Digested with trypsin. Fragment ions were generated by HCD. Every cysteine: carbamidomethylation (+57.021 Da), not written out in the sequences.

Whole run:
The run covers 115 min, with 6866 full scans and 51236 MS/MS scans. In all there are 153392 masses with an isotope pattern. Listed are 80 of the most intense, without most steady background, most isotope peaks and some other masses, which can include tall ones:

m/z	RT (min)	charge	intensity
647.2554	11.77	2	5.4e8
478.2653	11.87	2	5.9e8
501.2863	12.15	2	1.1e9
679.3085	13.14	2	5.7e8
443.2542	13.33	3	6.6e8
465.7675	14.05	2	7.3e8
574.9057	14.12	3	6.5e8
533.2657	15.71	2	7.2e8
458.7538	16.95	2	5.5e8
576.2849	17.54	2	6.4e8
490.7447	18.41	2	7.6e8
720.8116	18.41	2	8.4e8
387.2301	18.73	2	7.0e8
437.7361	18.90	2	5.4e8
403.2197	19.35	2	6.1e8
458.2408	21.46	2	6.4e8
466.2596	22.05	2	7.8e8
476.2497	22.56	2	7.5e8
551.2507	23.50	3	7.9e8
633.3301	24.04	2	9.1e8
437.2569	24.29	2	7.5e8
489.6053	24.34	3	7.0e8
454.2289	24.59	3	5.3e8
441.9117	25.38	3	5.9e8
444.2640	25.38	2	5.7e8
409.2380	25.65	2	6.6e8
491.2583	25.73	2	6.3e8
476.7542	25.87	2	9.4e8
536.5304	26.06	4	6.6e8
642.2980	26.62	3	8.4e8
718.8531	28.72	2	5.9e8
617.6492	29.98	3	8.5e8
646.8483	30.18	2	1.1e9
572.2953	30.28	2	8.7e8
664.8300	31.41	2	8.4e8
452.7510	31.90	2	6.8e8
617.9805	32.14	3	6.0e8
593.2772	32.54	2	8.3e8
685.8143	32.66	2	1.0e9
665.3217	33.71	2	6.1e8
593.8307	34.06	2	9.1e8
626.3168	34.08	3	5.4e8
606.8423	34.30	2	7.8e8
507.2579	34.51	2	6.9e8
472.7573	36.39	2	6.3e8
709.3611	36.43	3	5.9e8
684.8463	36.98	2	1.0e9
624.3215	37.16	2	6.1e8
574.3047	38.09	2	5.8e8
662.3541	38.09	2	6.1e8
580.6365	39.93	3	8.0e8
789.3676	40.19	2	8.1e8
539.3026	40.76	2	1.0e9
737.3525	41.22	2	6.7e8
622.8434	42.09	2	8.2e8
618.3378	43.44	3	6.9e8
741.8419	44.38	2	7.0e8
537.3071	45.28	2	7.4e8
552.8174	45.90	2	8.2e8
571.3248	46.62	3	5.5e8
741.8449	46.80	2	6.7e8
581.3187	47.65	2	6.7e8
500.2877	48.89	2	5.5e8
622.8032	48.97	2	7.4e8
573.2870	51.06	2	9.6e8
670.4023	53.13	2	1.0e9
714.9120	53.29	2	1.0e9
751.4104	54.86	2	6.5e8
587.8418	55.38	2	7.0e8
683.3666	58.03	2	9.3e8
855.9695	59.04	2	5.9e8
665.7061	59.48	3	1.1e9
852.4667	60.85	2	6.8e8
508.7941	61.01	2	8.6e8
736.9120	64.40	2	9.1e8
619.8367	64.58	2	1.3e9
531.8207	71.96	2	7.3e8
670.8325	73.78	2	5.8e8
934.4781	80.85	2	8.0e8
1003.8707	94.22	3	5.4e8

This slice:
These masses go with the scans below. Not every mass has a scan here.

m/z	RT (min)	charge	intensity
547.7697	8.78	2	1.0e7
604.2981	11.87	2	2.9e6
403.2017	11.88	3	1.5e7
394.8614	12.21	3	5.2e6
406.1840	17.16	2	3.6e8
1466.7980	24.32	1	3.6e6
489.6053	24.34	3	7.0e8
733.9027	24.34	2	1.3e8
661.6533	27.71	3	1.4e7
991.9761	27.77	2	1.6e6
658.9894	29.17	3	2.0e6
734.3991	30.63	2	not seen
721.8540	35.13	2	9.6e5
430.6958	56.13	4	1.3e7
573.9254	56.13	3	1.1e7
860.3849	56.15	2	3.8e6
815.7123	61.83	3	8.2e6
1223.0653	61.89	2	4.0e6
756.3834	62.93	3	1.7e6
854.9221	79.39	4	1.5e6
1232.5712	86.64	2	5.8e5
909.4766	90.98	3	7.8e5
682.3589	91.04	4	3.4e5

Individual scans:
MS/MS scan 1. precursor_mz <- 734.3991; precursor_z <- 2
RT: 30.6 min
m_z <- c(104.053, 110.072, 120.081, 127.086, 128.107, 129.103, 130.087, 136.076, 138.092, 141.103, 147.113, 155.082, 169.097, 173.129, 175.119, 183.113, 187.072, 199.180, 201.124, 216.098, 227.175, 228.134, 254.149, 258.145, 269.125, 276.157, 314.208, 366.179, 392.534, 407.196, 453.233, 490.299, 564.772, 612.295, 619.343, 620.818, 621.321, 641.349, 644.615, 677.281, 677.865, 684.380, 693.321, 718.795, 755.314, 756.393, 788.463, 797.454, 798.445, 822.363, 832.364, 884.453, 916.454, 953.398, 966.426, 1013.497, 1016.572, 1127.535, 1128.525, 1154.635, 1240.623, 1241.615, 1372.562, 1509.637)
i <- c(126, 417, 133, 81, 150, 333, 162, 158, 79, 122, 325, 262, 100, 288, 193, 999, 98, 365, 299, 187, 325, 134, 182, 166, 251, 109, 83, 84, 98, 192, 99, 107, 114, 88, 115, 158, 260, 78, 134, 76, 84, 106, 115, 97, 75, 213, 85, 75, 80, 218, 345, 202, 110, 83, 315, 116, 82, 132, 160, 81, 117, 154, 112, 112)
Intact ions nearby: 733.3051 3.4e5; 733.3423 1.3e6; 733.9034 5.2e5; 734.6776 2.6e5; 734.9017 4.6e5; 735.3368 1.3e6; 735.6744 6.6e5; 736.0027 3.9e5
Call: IILN[Deamidated]EQHETTIR, high
Peak labels: 110.072 -> Imm-H; 199.180 -> a2; 227.175 -> b2; 621.321 -> y10²⁺; 756.393 -> y6; 884.453 -> y7; 175.119 -> y1; 1128.525 -> y9; 1241.615 -> y10; 1013.497 -> y8; 619.343 -> y5; 564.772 -> y9²⁺; 490.299 -> y4; 612.295 -> y10-H2O²⁺; 677.865 -> y11²⁺

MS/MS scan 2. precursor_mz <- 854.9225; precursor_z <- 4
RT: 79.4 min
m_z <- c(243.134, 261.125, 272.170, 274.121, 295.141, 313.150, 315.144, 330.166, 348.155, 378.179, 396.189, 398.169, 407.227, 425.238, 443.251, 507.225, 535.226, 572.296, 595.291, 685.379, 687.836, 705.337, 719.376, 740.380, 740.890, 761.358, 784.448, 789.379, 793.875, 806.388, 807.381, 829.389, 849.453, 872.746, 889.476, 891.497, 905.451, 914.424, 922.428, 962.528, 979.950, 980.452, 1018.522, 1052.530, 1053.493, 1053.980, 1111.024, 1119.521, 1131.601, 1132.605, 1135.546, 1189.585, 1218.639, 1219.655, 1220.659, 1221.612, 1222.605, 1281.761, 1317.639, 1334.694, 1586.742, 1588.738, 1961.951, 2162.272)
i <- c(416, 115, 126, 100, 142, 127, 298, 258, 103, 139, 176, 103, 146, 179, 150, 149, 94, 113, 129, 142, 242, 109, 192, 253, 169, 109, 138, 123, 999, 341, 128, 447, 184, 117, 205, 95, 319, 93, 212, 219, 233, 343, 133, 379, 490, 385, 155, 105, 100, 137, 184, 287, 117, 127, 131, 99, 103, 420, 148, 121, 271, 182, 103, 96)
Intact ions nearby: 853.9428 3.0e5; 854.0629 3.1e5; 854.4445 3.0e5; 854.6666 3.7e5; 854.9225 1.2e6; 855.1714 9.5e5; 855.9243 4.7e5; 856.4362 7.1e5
Call: EIISIEVPNTTLFDWAPDGQHFVTCTTAPR with an M+1 precursor, high; else EIISIEVPN[Deamidated]TTLFDWAPDGQHFVTCTTAPR, very low
Peak labels for the first candidate: 793.875 -> y14²⁺; 1053.493 -> y18²⁺; 829.389 -> y15²⁺; 243.134 -> b2; 1052.530 -> y9; 980.452 -> y17²⁺ isotope; 806.388 -> y7; 905.451 -> y8; 1189.585 -> y10; 1586.742 -> y14; 330.166 -> internal SIE; 687.836 -> y12²⁺; 979.950 -> y17²⁺; 922.428 -> y16²⁺; 425.238 -> b4-H2O; 443.251 -> b4; 1317.639 -> y11; 685.379 -> b6; 295.141 -> internal PNT-H2O; 784.448 -> b7; 595.291 -> y10²⁺; 313.150 -> internal PNT; 272.170 -> y2; 705.337 -> y6; 398.169 -> internal PDGQ; 535.226 -> internal PDGQH

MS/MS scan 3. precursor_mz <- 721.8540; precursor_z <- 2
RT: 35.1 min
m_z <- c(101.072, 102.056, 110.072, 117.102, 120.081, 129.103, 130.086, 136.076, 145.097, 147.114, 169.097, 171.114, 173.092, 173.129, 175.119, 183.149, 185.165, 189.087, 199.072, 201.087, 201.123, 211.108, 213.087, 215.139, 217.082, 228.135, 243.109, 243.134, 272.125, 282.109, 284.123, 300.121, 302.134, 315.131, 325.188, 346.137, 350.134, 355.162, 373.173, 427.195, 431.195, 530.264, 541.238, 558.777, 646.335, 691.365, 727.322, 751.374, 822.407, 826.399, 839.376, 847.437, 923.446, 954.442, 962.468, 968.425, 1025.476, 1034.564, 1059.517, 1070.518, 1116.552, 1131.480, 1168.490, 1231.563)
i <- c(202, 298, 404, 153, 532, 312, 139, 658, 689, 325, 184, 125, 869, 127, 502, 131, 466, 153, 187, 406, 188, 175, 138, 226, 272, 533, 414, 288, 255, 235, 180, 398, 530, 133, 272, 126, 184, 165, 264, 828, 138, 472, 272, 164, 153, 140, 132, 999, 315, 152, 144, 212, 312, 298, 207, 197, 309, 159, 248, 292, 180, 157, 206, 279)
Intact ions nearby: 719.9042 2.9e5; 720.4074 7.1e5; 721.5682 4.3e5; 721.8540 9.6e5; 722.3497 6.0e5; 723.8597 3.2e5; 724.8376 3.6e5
Call: TAEAFTAPINPSHS, very high
Peak labels: 751.374 -> y7; 173.092 -> b2; 427.195 -> y4; 145.097 -> a2; 120.081 -> Imm-F; 302.134 -> b3; 243.109 -> y2; 110.072 -> Imm-H; 822.407 -> y8; 923.446 -> y9; 102.056 -> Imm-E; 1070.518 -> y10; 325.188 -> internal PIN; 541.238 -> y5; 373.173 -> b4; 272.125 -> internal AEA; 284.123 -> b3-H2O; 355.162 -> b4-H2O; 646.335 -> internal PINPSH

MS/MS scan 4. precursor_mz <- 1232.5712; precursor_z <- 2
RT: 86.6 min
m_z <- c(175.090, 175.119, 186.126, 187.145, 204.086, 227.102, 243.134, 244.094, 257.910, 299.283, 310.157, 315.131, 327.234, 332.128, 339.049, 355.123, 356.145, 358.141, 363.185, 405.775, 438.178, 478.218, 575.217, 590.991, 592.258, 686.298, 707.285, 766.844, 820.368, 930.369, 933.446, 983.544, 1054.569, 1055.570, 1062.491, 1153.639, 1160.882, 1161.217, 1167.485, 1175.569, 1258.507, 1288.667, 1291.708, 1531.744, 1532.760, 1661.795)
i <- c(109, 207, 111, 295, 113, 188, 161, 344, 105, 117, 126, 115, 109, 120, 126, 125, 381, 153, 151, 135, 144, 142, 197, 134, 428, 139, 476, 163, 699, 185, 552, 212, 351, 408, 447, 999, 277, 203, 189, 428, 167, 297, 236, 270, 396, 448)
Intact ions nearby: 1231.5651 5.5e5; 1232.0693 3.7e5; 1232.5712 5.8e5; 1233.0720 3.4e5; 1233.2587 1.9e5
Call: no reliable match

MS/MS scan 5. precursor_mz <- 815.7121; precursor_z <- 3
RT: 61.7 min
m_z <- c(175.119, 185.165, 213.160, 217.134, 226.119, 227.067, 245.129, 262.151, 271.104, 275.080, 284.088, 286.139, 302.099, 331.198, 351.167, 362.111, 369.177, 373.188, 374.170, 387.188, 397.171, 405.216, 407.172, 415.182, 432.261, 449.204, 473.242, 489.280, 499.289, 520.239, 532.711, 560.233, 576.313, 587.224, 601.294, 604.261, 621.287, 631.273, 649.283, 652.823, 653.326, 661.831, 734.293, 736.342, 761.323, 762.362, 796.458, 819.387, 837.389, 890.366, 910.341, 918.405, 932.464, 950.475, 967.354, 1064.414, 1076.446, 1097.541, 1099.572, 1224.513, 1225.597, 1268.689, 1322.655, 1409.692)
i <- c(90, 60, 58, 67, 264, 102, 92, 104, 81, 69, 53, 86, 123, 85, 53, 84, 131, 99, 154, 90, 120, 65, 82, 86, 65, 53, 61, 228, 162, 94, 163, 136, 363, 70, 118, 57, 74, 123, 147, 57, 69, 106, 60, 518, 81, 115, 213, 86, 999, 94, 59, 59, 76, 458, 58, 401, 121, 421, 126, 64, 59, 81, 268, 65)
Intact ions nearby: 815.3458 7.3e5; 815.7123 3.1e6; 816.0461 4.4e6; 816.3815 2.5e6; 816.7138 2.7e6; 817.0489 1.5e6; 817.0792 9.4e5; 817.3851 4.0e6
Call: EDGLYAIGGCSPQFLTCSGGISR, very high
Peak labels: 837.389 -> y8; 736.342 -> y7; 950.475 -> y9; 1097.541 -> y10; 576.313 -> y6; 1322.655 -> y12; 226.119 -> internal PQ; 489.280 -> y5; 649.283 -> b6; 560.233 -> b5-H2O; 631.273 -> b6-H2O; 302.099 -> b3; 397.171 -> b4-H2O; 762.362 -> b7; 661.831 -> y12²⁺; 262.151 -> y2; 227.067 -> b2-H2O; 373.188 -> internal PQF; 245.129 -> y2-NH3; 387.188 -> a4; 175.119 -> y1; 819.387 -> b8; 415.182 -> b4; 286.139 -> internal DGL; 362.111 -> internal GGCS; 932.464 -> y9-H2O; 621.287 -> a6; 653.326 -> y12-H2O²⁺ isotope; 275.080 -> internal GGC; 432.261 -> y4; 1409.692 -> y13; 405.216 -> internal GLYA; 1225.597 -> y11; 652.823 -> y12-H2O²⁺; 449.204 -> internal DGLY; 284.088 -> b3-H2O

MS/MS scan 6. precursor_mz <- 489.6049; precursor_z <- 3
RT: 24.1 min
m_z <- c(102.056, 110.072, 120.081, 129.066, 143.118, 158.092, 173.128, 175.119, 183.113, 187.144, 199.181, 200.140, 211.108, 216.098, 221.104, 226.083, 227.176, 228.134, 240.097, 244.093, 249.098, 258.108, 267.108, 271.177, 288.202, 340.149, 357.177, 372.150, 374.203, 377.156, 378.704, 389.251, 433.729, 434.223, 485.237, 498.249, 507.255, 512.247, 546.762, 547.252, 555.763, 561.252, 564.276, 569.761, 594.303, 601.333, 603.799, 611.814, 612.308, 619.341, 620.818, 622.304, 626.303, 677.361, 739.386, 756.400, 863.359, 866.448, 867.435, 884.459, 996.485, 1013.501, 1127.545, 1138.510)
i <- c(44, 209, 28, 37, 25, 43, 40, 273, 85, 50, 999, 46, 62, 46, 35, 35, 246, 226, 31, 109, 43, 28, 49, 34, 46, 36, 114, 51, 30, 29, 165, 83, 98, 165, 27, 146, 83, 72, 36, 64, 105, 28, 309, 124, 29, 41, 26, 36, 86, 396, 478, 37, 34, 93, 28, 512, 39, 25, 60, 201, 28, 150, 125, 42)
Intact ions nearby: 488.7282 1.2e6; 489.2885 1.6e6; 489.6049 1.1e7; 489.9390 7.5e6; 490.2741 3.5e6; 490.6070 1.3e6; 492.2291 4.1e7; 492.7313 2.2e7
Relative to scan 1, the neutral mass is about 0.99 Da lighter. Recurring here: that scan's b2, y1, y5, y6, y7 and y8. Shifted by that mass, divided by the ion's charge: scan 1's y9 to 1127.545, y9²⁺ to 564.276, y10²⁺ to 620.818, y11²⁺ to 677.361.
Call: IILNEQHETTIR, very high
Peak labels: 199.181 -> a2; 756.400 -> y6; 620.818 -> y10²⁺; 619.341 -> y5; 564.276 -> y9²⁺; 175.119 -> y1; 227.176 -> b2; 228.134 -> internal LN; 110.072 -> Imm-H; 884.459 -> y7; 434.223 -> y7-NH3²⁺; 378.704 -> y6²⁺; 1013.501 -> y8; 498.249 -> y8-H2O²⁺; 1127.545 -> y9; 357.177 -> internal LNE; 244.093 -> internal NE; 555.763 -> y9-NH3²⁺; 433.729 -> y7-H2O²⁺; 677.361 -> y11²⁺; 612.308 -> y10-NH3²⁺; 507.255 -> y8²⁺; 389.251 -> y3; 867.435 -> y7-NH3; 372.150 -> internal NEQ; 267.108 -> internal HE; 288.202 -> y2; 200.140 -> internal LN-CO; 216.098 -> internal NE-CO; 102.056 -> Imm-E; 158.092 -> y1-NH3; 249.098 -> internal HE-H2O; 601.333 -> y5-H2O; 611.814 -> y10-H2O²⁺; 226.083 -> internal NE-H2O; 271.177 -> y2-NH3; 240.097 -> internal EQ-H2O; 258.108 -> internal EQ; 485.237 -> internal LNEQ; 866.448 -> y7-H2O

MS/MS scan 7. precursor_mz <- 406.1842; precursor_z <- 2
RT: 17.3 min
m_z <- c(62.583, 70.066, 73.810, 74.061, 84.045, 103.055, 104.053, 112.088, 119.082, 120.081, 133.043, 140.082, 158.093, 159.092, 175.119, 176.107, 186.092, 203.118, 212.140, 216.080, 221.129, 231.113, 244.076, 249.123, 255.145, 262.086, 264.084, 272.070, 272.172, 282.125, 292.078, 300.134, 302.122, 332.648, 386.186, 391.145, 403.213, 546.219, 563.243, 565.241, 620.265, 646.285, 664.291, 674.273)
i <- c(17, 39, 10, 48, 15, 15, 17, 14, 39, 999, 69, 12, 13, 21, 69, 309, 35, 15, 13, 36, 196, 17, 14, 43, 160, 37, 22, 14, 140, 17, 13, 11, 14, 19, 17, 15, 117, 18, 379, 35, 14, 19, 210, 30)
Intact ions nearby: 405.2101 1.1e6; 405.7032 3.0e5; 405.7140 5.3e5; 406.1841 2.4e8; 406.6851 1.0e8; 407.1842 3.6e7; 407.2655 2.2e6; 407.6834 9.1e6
Call: no peptide assigned

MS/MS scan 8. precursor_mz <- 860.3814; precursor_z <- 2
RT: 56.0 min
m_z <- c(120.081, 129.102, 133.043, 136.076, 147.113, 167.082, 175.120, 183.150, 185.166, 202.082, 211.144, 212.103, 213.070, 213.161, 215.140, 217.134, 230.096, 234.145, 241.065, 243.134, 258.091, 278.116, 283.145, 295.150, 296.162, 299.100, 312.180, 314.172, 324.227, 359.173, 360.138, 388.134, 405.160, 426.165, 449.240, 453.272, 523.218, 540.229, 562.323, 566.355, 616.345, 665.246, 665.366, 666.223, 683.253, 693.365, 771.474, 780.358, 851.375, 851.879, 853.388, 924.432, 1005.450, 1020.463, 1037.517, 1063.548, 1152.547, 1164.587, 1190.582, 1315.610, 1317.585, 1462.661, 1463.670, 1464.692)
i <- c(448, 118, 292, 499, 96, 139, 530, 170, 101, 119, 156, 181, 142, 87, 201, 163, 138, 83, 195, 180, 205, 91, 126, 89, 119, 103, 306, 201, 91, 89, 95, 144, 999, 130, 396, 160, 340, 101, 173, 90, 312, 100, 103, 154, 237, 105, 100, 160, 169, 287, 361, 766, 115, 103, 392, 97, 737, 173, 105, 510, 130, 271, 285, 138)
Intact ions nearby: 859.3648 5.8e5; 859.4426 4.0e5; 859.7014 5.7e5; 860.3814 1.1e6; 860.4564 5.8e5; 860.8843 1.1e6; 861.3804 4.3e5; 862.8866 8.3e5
Call: CPFYDIACMLHHR, very high
Peak labels: 405.160 -> b3; 924.432 -> y7; 1152.547 -> y9; 175.120 -> y1; 1315.610 -> y10; 136.076 -> Imm-Y; 120.081 -> Imm-F; 449.240 -> y3; 1037.517 -> y8; 853.388 -> y6; 523.218 -> internal PFYD; 312.180 -> y2; 133.043 -> a1; 851.879 -> precursor-NH3²⁺; 683.253 -> b5; 258.091 -> b2; 562.323 -> y4; 851.375 -> precursor-H2O²⁺; 230.096 -> a2; 426.165 -> internal FYD; 693.365 -> y5; 665.246 -> b5-H2O; 295.150 -> y2-NH3

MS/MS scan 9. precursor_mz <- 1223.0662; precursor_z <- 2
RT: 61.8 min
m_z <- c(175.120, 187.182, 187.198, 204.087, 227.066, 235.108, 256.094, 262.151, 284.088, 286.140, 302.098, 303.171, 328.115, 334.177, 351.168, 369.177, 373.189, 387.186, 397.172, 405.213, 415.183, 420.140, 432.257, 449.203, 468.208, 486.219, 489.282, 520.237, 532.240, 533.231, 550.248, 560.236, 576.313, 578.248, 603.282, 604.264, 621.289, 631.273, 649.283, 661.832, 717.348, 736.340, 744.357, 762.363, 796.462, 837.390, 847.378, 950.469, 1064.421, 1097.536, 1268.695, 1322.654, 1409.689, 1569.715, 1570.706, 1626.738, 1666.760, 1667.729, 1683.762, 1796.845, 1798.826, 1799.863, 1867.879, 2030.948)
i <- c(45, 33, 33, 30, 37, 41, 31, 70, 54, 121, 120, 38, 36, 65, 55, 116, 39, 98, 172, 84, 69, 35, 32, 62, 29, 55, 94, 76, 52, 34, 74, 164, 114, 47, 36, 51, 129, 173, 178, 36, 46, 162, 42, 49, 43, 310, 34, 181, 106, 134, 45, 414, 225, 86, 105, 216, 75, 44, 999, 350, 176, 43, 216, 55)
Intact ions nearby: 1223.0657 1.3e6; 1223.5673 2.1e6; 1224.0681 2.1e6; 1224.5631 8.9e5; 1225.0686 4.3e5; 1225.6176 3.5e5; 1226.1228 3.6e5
The same neutral mass as scan 5, in a different charge state and at about the same time. Recurring here: that scan's y6, y7, y8, y9, y10, y12, y12²⁺ and y13.
Call: EDGLYAIGGCSPQFLTCSGGISR, very high
Peak labels: 1683.762 -> y16; 1322.654 -> y12; 1796.845 -> y17; 837.390 -> y8; 1409.689 -> y13; 1867.879 -> y18; 1626.738 -> y15; 950.469 -> y9; 649.283 -> b6; 631.273 -> b6-H2O; 397.172 -> b4-H2O; 560.236 -> b5-H2O; 736.340 -> y7; 1097.536 -> y10; 621.289 -> a6; 286.140 -> internal DGL; 302.098 -> b3; 576.313 -> y6; 1570.706 -> y14 isotope; 387.186 -> a4; 489.282 -> y5; 1569.715 -> y14; 405.213 -> internal GLYA; 550.248 -> a5; 262.151 -> y2; 415.183 -> b4; 334.177 -> internal GLY; 449.203 -> internal DGLY; 2030.948 -> y19; 284.088 -> b3-H2O; 762.363 -> b7; 578.248 -> b5; 175.120 -> y1; 744.357 -> b7-H2O; 235.108 -> internal YA; 373.189 -> internal PQF; 227.066 -> b2-H2O; 661.832 -> y12²⁺; 432.257 -> y4

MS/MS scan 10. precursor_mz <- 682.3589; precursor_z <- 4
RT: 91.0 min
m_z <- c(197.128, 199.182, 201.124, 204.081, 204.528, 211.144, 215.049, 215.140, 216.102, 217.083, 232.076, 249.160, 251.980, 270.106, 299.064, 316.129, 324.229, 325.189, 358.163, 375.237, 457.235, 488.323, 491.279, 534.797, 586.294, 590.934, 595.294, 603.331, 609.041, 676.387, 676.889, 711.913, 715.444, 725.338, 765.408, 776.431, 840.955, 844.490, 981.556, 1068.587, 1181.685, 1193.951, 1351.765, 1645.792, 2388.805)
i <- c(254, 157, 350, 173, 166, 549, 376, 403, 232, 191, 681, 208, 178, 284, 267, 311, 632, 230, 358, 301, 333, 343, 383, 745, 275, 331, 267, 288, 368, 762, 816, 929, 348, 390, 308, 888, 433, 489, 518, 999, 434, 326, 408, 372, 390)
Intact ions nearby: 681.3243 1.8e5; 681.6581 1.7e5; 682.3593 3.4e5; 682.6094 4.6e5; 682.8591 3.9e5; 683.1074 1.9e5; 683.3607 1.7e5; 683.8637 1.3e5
Call: ACPILYAAWEEAGLLSHEQVLSLR, very high
Peak labels: 1068.587 -> y9; 711.913 -> y13²⁺; 776.431 -> y14²⁺; 676.889 -> y12²⁺ isotope; 676.387 -> y12²⁺; 534.797 -> y9²⁺; 232.076 -> b2; 324.229 -> internal PIL; 211.144 -> internal PI; 981.556 -> y8; 844.490 -> y7; 1181.685 -> y10; 840.955 -> y15²⁺; 1351.765 -> y12; 491.279 -> y8²⁺; 201.124 -> internal LS; 715.444 -> y6; 488.323 -> y4; 316.129 -> internal WE; 375.237 -> y3; 204.081 -> a2

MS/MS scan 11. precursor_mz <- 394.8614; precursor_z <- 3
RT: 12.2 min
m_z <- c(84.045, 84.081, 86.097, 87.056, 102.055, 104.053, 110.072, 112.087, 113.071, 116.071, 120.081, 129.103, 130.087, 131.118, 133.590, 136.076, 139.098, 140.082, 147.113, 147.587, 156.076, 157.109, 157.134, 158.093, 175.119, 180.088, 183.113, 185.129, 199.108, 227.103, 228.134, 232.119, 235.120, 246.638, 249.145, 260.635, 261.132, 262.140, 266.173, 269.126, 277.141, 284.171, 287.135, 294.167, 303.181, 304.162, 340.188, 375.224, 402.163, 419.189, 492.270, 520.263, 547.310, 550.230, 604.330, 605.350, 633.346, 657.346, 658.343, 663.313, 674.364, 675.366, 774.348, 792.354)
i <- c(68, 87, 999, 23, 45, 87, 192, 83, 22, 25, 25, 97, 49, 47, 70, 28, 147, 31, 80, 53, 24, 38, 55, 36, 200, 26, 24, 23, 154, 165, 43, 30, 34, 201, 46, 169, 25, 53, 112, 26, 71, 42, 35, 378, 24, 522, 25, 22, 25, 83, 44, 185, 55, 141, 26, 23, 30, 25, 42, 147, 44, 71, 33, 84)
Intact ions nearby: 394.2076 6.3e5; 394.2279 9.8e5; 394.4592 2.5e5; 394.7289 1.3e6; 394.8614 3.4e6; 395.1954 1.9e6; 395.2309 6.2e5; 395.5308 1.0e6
Call: RHPEIMDER, very high
Peak labels: 86.097 -> Imm-L/I; 304.162 -> y2; 294.167 -> b2; 175.119 -> y1; 110.072 -> Imm-H; 520.263 -> b4; 260.635 -> b4²⁺; 227.103 -> internal PE; 199.108 -> internal PE-CO; 663.313 -> y5; 550.230 -> y4; 266.173 -> a2; 104.053 -> Imm-M; 792.354 -> y6; 419.189 -> y3; 112.087 -> Imm-R-NH3; 277.141 -> b2-NH3; 84.045 -> Imm-E-H2O; 147.587 -> b2²⁺; 102.055 -> Imm-E; 492.270 -> a4; 157.109 -> y1-H2O; 158.093 -> y1-NH3; 287.135 -> y2-NH3; 235.120 -> internal HP; 774.348 -> y6-H2O; 633.346 -> b5; 340.188 -> internal PEI; 402.163 -> y3-NH3; 605.350 -> a5

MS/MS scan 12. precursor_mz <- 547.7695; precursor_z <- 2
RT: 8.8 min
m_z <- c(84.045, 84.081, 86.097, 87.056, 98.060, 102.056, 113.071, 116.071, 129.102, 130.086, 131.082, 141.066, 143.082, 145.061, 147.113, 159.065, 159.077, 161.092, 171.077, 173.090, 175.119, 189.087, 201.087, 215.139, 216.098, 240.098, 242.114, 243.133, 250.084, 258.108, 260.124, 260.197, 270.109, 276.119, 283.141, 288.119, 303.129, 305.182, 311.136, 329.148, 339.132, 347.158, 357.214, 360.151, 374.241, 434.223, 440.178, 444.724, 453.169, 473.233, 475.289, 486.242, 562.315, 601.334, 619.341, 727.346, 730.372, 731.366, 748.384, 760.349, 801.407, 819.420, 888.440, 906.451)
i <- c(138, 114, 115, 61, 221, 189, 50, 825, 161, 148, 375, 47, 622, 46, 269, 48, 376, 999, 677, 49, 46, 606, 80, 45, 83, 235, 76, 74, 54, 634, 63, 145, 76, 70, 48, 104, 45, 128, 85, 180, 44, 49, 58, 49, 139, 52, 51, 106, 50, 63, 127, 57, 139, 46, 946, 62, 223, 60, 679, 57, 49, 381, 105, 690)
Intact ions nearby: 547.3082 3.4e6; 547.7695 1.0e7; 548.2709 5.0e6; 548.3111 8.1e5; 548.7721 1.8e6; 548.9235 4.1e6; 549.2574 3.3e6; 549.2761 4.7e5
Call: unidentified

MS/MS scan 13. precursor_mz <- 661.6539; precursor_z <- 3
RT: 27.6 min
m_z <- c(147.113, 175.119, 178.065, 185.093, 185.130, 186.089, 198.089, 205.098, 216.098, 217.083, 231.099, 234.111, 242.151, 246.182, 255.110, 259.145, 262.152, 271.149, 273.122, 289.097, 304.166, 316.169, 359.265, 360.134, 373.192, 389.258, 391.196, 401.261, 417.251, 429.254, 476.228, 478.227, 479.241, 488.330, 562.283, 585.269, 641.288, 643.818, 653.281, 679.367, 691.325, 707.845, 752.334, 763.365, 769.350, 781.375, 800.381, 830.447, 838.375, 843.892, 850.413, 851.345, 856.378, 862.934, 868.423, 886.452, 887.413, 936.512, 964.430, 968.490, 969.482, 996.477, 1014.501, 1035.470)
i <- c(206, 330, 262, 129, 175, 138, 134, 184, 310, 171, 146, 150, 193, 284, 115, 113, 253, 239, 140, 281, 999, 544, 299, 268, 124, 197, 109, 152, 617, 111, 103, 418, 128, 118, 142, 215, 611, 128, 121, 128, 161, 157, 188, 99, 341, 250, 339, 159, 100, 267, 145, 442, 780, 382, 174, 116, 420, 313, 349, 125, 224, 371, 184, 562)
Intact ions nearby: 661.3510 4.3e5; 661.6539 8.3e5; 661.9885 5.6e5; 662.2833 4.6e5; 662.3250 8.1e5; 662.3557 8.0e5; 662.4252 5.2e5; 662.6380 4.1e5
Call: EETSRPVSQLSQYSESR, very high
Peak labels: 856.378 -> y7; 641.288 -> y5; 478.227 -> y4; 862.934 -> y15²⁺; 996.477 -> b9-H2O; 769.350 -> y6; 175.119 -> y1; 262.152 -> y2; 585.269 -> b5-H2O; 868.423 -> b8-H2O; 231.099 -> a2; 391.196 -> y3; 476.228 -> y8-H2O²⁺; 838.375 -> y7-H2O

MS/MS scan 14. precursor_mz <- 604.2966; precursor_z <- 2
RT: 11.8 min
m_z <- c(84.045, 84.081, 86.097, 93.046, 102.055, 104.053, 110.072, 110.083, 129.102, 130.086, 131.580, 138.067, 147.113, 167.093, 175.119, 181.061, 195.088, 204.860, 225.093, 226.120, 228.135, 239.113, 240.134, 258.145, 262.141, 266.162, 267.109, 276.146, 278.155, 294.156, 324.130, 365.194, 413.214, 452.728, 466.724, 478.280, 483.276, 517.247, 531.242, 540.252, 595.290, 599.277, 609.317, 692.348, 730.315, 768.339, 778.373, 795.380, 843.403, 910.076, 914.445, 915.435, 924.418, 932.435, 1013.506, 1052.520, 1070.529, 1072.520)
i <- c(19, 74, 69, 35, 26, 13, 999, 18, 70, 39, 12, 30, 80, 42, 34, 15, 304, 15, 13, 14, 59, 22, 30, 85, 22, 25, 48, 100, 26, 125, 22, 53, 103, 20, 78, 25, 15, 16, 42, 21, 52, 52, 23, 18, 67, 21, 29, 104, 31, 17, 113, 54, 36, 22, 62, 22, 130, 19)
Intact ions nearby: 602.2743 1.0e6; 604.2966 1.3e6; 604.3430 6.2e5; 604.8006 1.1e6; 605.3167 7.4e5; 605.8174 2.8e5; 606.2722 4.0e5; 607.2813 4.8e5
Call: HGVALMGEHEK, high
Peak labels: 110.072 -> Imm-H; 195.088 -> b2; 1070.529 -> y10; 294.156 -> b3; 914.445 -> y8; 795.380 -> b8; 413.214 -> y3; 276.146 -> b3-H2O; 258.145 -> y2-H2O; 147.113 -> y1; 466.724 -> b9²⁺; 84.081 -> Imm-K-NH3; 129.102 -> y1-H2O; 86.097 -> Imm-L/I; 730.315 -> y6; 1013.506 -> y9; 228.135 -> internal GVA; 365.194 -> b4; 595.290 -> precursor-H2O²⁺; 599.277 -> y5; 267.109 -> internal EH; 531.242 -> b10²⁺; 167.093 -> a2; 130.086 -> y1-NH3; 843.403 -> y7; 102.055 -> Imm-E; 266.162 -> a3; 478.280 -> b5; 609.317 -> b6; 324.130 -> internal GEH; 932.435 -> b9; 239.113 -> internal EH-CO; 1052.520 -> y10-H2O; 84.045 -> Imm-E-H2O; 104.053 -> Imm-M

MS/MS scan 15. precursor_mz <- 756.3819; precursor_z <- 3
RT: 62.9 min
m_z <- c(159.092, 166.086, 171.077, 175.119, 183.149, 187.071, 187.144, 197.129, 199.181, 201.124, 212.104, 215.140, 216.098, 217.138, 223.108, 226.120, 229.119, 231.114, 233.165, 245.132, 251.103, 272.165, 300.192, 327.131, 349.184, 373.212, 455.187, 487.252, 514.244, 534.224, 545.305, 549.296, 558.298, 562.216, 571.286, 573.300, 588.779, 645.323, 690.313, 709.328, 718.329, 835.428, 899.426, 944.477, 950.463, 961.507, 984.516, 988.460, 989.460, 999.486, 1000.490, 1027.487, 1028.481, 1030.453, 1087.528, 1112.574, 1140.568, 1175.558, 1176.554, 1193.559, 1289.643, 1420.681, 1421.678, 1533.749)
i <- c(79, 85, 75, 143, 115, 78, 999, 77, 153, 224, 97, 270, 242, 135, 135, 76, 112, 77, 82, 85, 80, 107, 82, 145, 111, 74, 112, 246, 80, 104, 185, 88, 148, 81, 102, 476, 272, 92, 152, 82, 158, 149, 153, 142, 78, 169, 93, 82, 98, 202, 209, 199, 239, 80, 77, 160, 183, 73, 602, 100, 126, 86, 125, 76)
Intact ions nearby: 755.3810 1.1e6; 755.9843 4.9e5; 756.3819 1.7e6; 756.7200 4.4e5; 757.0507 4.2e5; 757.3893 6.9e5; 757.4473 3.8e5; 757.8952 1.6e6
Call: TLGEFSVIMLPEDGYKPQDK, high
Peak labels: 187.144 -> a2; 1176.554 -> y10; 588.779 -> y10²⁺; 215.140 -> b2; 487.252 -> y4; 690.313 -> internal PEDGYK; 835.428 -> y7; 1289.643 -> y11; 1421.678 -> y12 isotope; 272.165 -> b3; 645.323 -> y11²⁺; 1420.681 -> y12; 300.192 -> internal SVI; 562.216 -> internal PEDGY; 950.463 -> y8; 197.129 -> b2-H2O; 1533.749 -> y13
Probably co-isolated: QSCWLTYGAIVNGVCGQTPR/3 at m/z 756.36, with 175.119 -> y1; 216.098 -> b2; 558.298 -> y5; 718.329 -> y6; 988.460 -> y9; 1087.528 -> y10

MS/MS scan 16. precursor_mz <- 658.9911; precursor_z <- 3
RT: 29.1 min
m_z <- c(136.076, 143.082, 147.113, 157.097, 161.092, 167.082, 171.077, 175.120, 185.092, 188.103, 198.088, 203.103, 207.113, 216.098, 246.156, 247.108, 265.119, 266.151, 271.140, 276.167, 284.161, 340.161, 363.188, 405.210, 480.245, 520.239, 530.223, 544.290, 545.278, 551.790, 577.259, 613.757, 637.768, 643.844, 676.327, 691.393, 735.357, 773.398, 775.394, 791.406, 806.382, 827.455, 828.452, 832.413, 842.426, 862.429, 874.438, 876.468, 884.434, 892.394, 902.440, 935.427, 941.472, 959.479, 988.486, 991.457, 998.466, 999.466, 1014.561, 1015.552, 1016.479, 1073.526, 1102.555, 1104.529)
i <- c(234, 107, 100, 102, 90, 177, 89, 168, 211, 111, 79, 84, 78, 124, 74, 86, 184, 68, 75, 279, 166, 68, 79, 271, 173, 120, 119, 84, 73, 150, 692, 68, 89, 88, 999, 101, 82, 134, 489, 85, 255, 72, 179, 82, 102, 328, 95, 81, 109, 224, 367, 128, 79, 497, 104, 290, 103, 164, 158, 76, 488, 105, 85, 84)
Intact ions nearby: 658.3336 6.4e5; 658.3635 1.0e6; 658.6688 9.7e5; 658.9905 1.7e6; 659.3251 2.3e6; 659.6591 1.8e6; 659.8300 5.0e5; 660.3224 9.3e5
Call: EYLRDPQNPSVVGDETR, very high
Peak labels: 676.327 -> y6; 577.259 -> y5; 959.479 -> y9; 775.394 -> y7; 1016.479 -> b8; 902.440 -> b7; 862.429 -> y8; 276.167 -> y2; 405.210 -> y3; 136.076 -> Imm-Y; 185.092 -> internal PS; 265.119 -> a2; 167.082 -> internal PS-H2O; 480.245 -> y9²⁺; 175.120 -> y1; 284.161 -> internal PSV; 520.239 -> y4; 884.434 -> b7-H2O; 1073.526 -> y10; 988.486 -> a8; 998.466 -> b8-H2O; 157.097 -> internal VG; 544.290 -> b4-H2O; 941.472 -> y9-H2O; 545.278 -> b4-NH3; 340.161 -> internal PQN; 266.151 -> internal PSV-H2O

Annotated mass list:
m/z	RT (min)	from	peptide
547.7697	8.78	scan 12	unlabelled
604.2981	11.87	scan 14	HGVALMGEHEK
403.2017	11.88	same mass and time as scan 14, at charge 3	HGVALMGEHEK
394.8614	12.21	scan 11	RHPEIMDER
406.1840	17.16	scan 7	unlabelled
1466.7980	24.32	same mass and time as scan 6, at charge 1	IILNEQHETTIR
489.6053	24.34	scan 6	IILNEQHETTIR
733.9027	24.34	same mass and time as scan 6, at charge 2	IILNEQHETTIR
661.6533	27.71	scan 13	EETSRPVSQLSQYSESR
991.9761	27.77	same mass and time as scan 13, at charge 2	EETSRPVSQLSQYSESR
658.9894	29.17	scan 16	EYLRDPQNPSVVGDETR
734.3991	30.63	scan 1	IILN[Deamidated]EQHETTIR
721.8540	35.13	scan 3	TAEAFTAPINPSHS
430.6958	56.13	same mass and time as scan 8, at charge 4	CPFYDIACMLHHR
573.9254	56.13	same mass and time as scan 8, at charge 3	CPFYDIACMLHHR
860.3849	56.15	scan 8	CPFYDIACMLHHR
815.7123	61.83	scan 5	EDGLYAIGGCSPQFLTCSGGISR
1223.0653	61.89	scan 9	EDGLYAIGGCSPQFLTCSGGISR
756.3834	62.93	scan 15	TLGEFSVIMLPEDGYKPQDK
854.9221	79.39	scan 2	EIISIEVPNTTLFDWAPDGQHFVTCTTAPR with an M+1 precursor
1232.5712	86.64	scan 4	unlabelled
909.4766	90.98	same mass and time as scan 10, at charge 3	ACPILYAAWEEAGLLSHEQVLSLR
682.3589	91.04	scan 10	ACPILYAAWEEAGLLSHEQVLSLR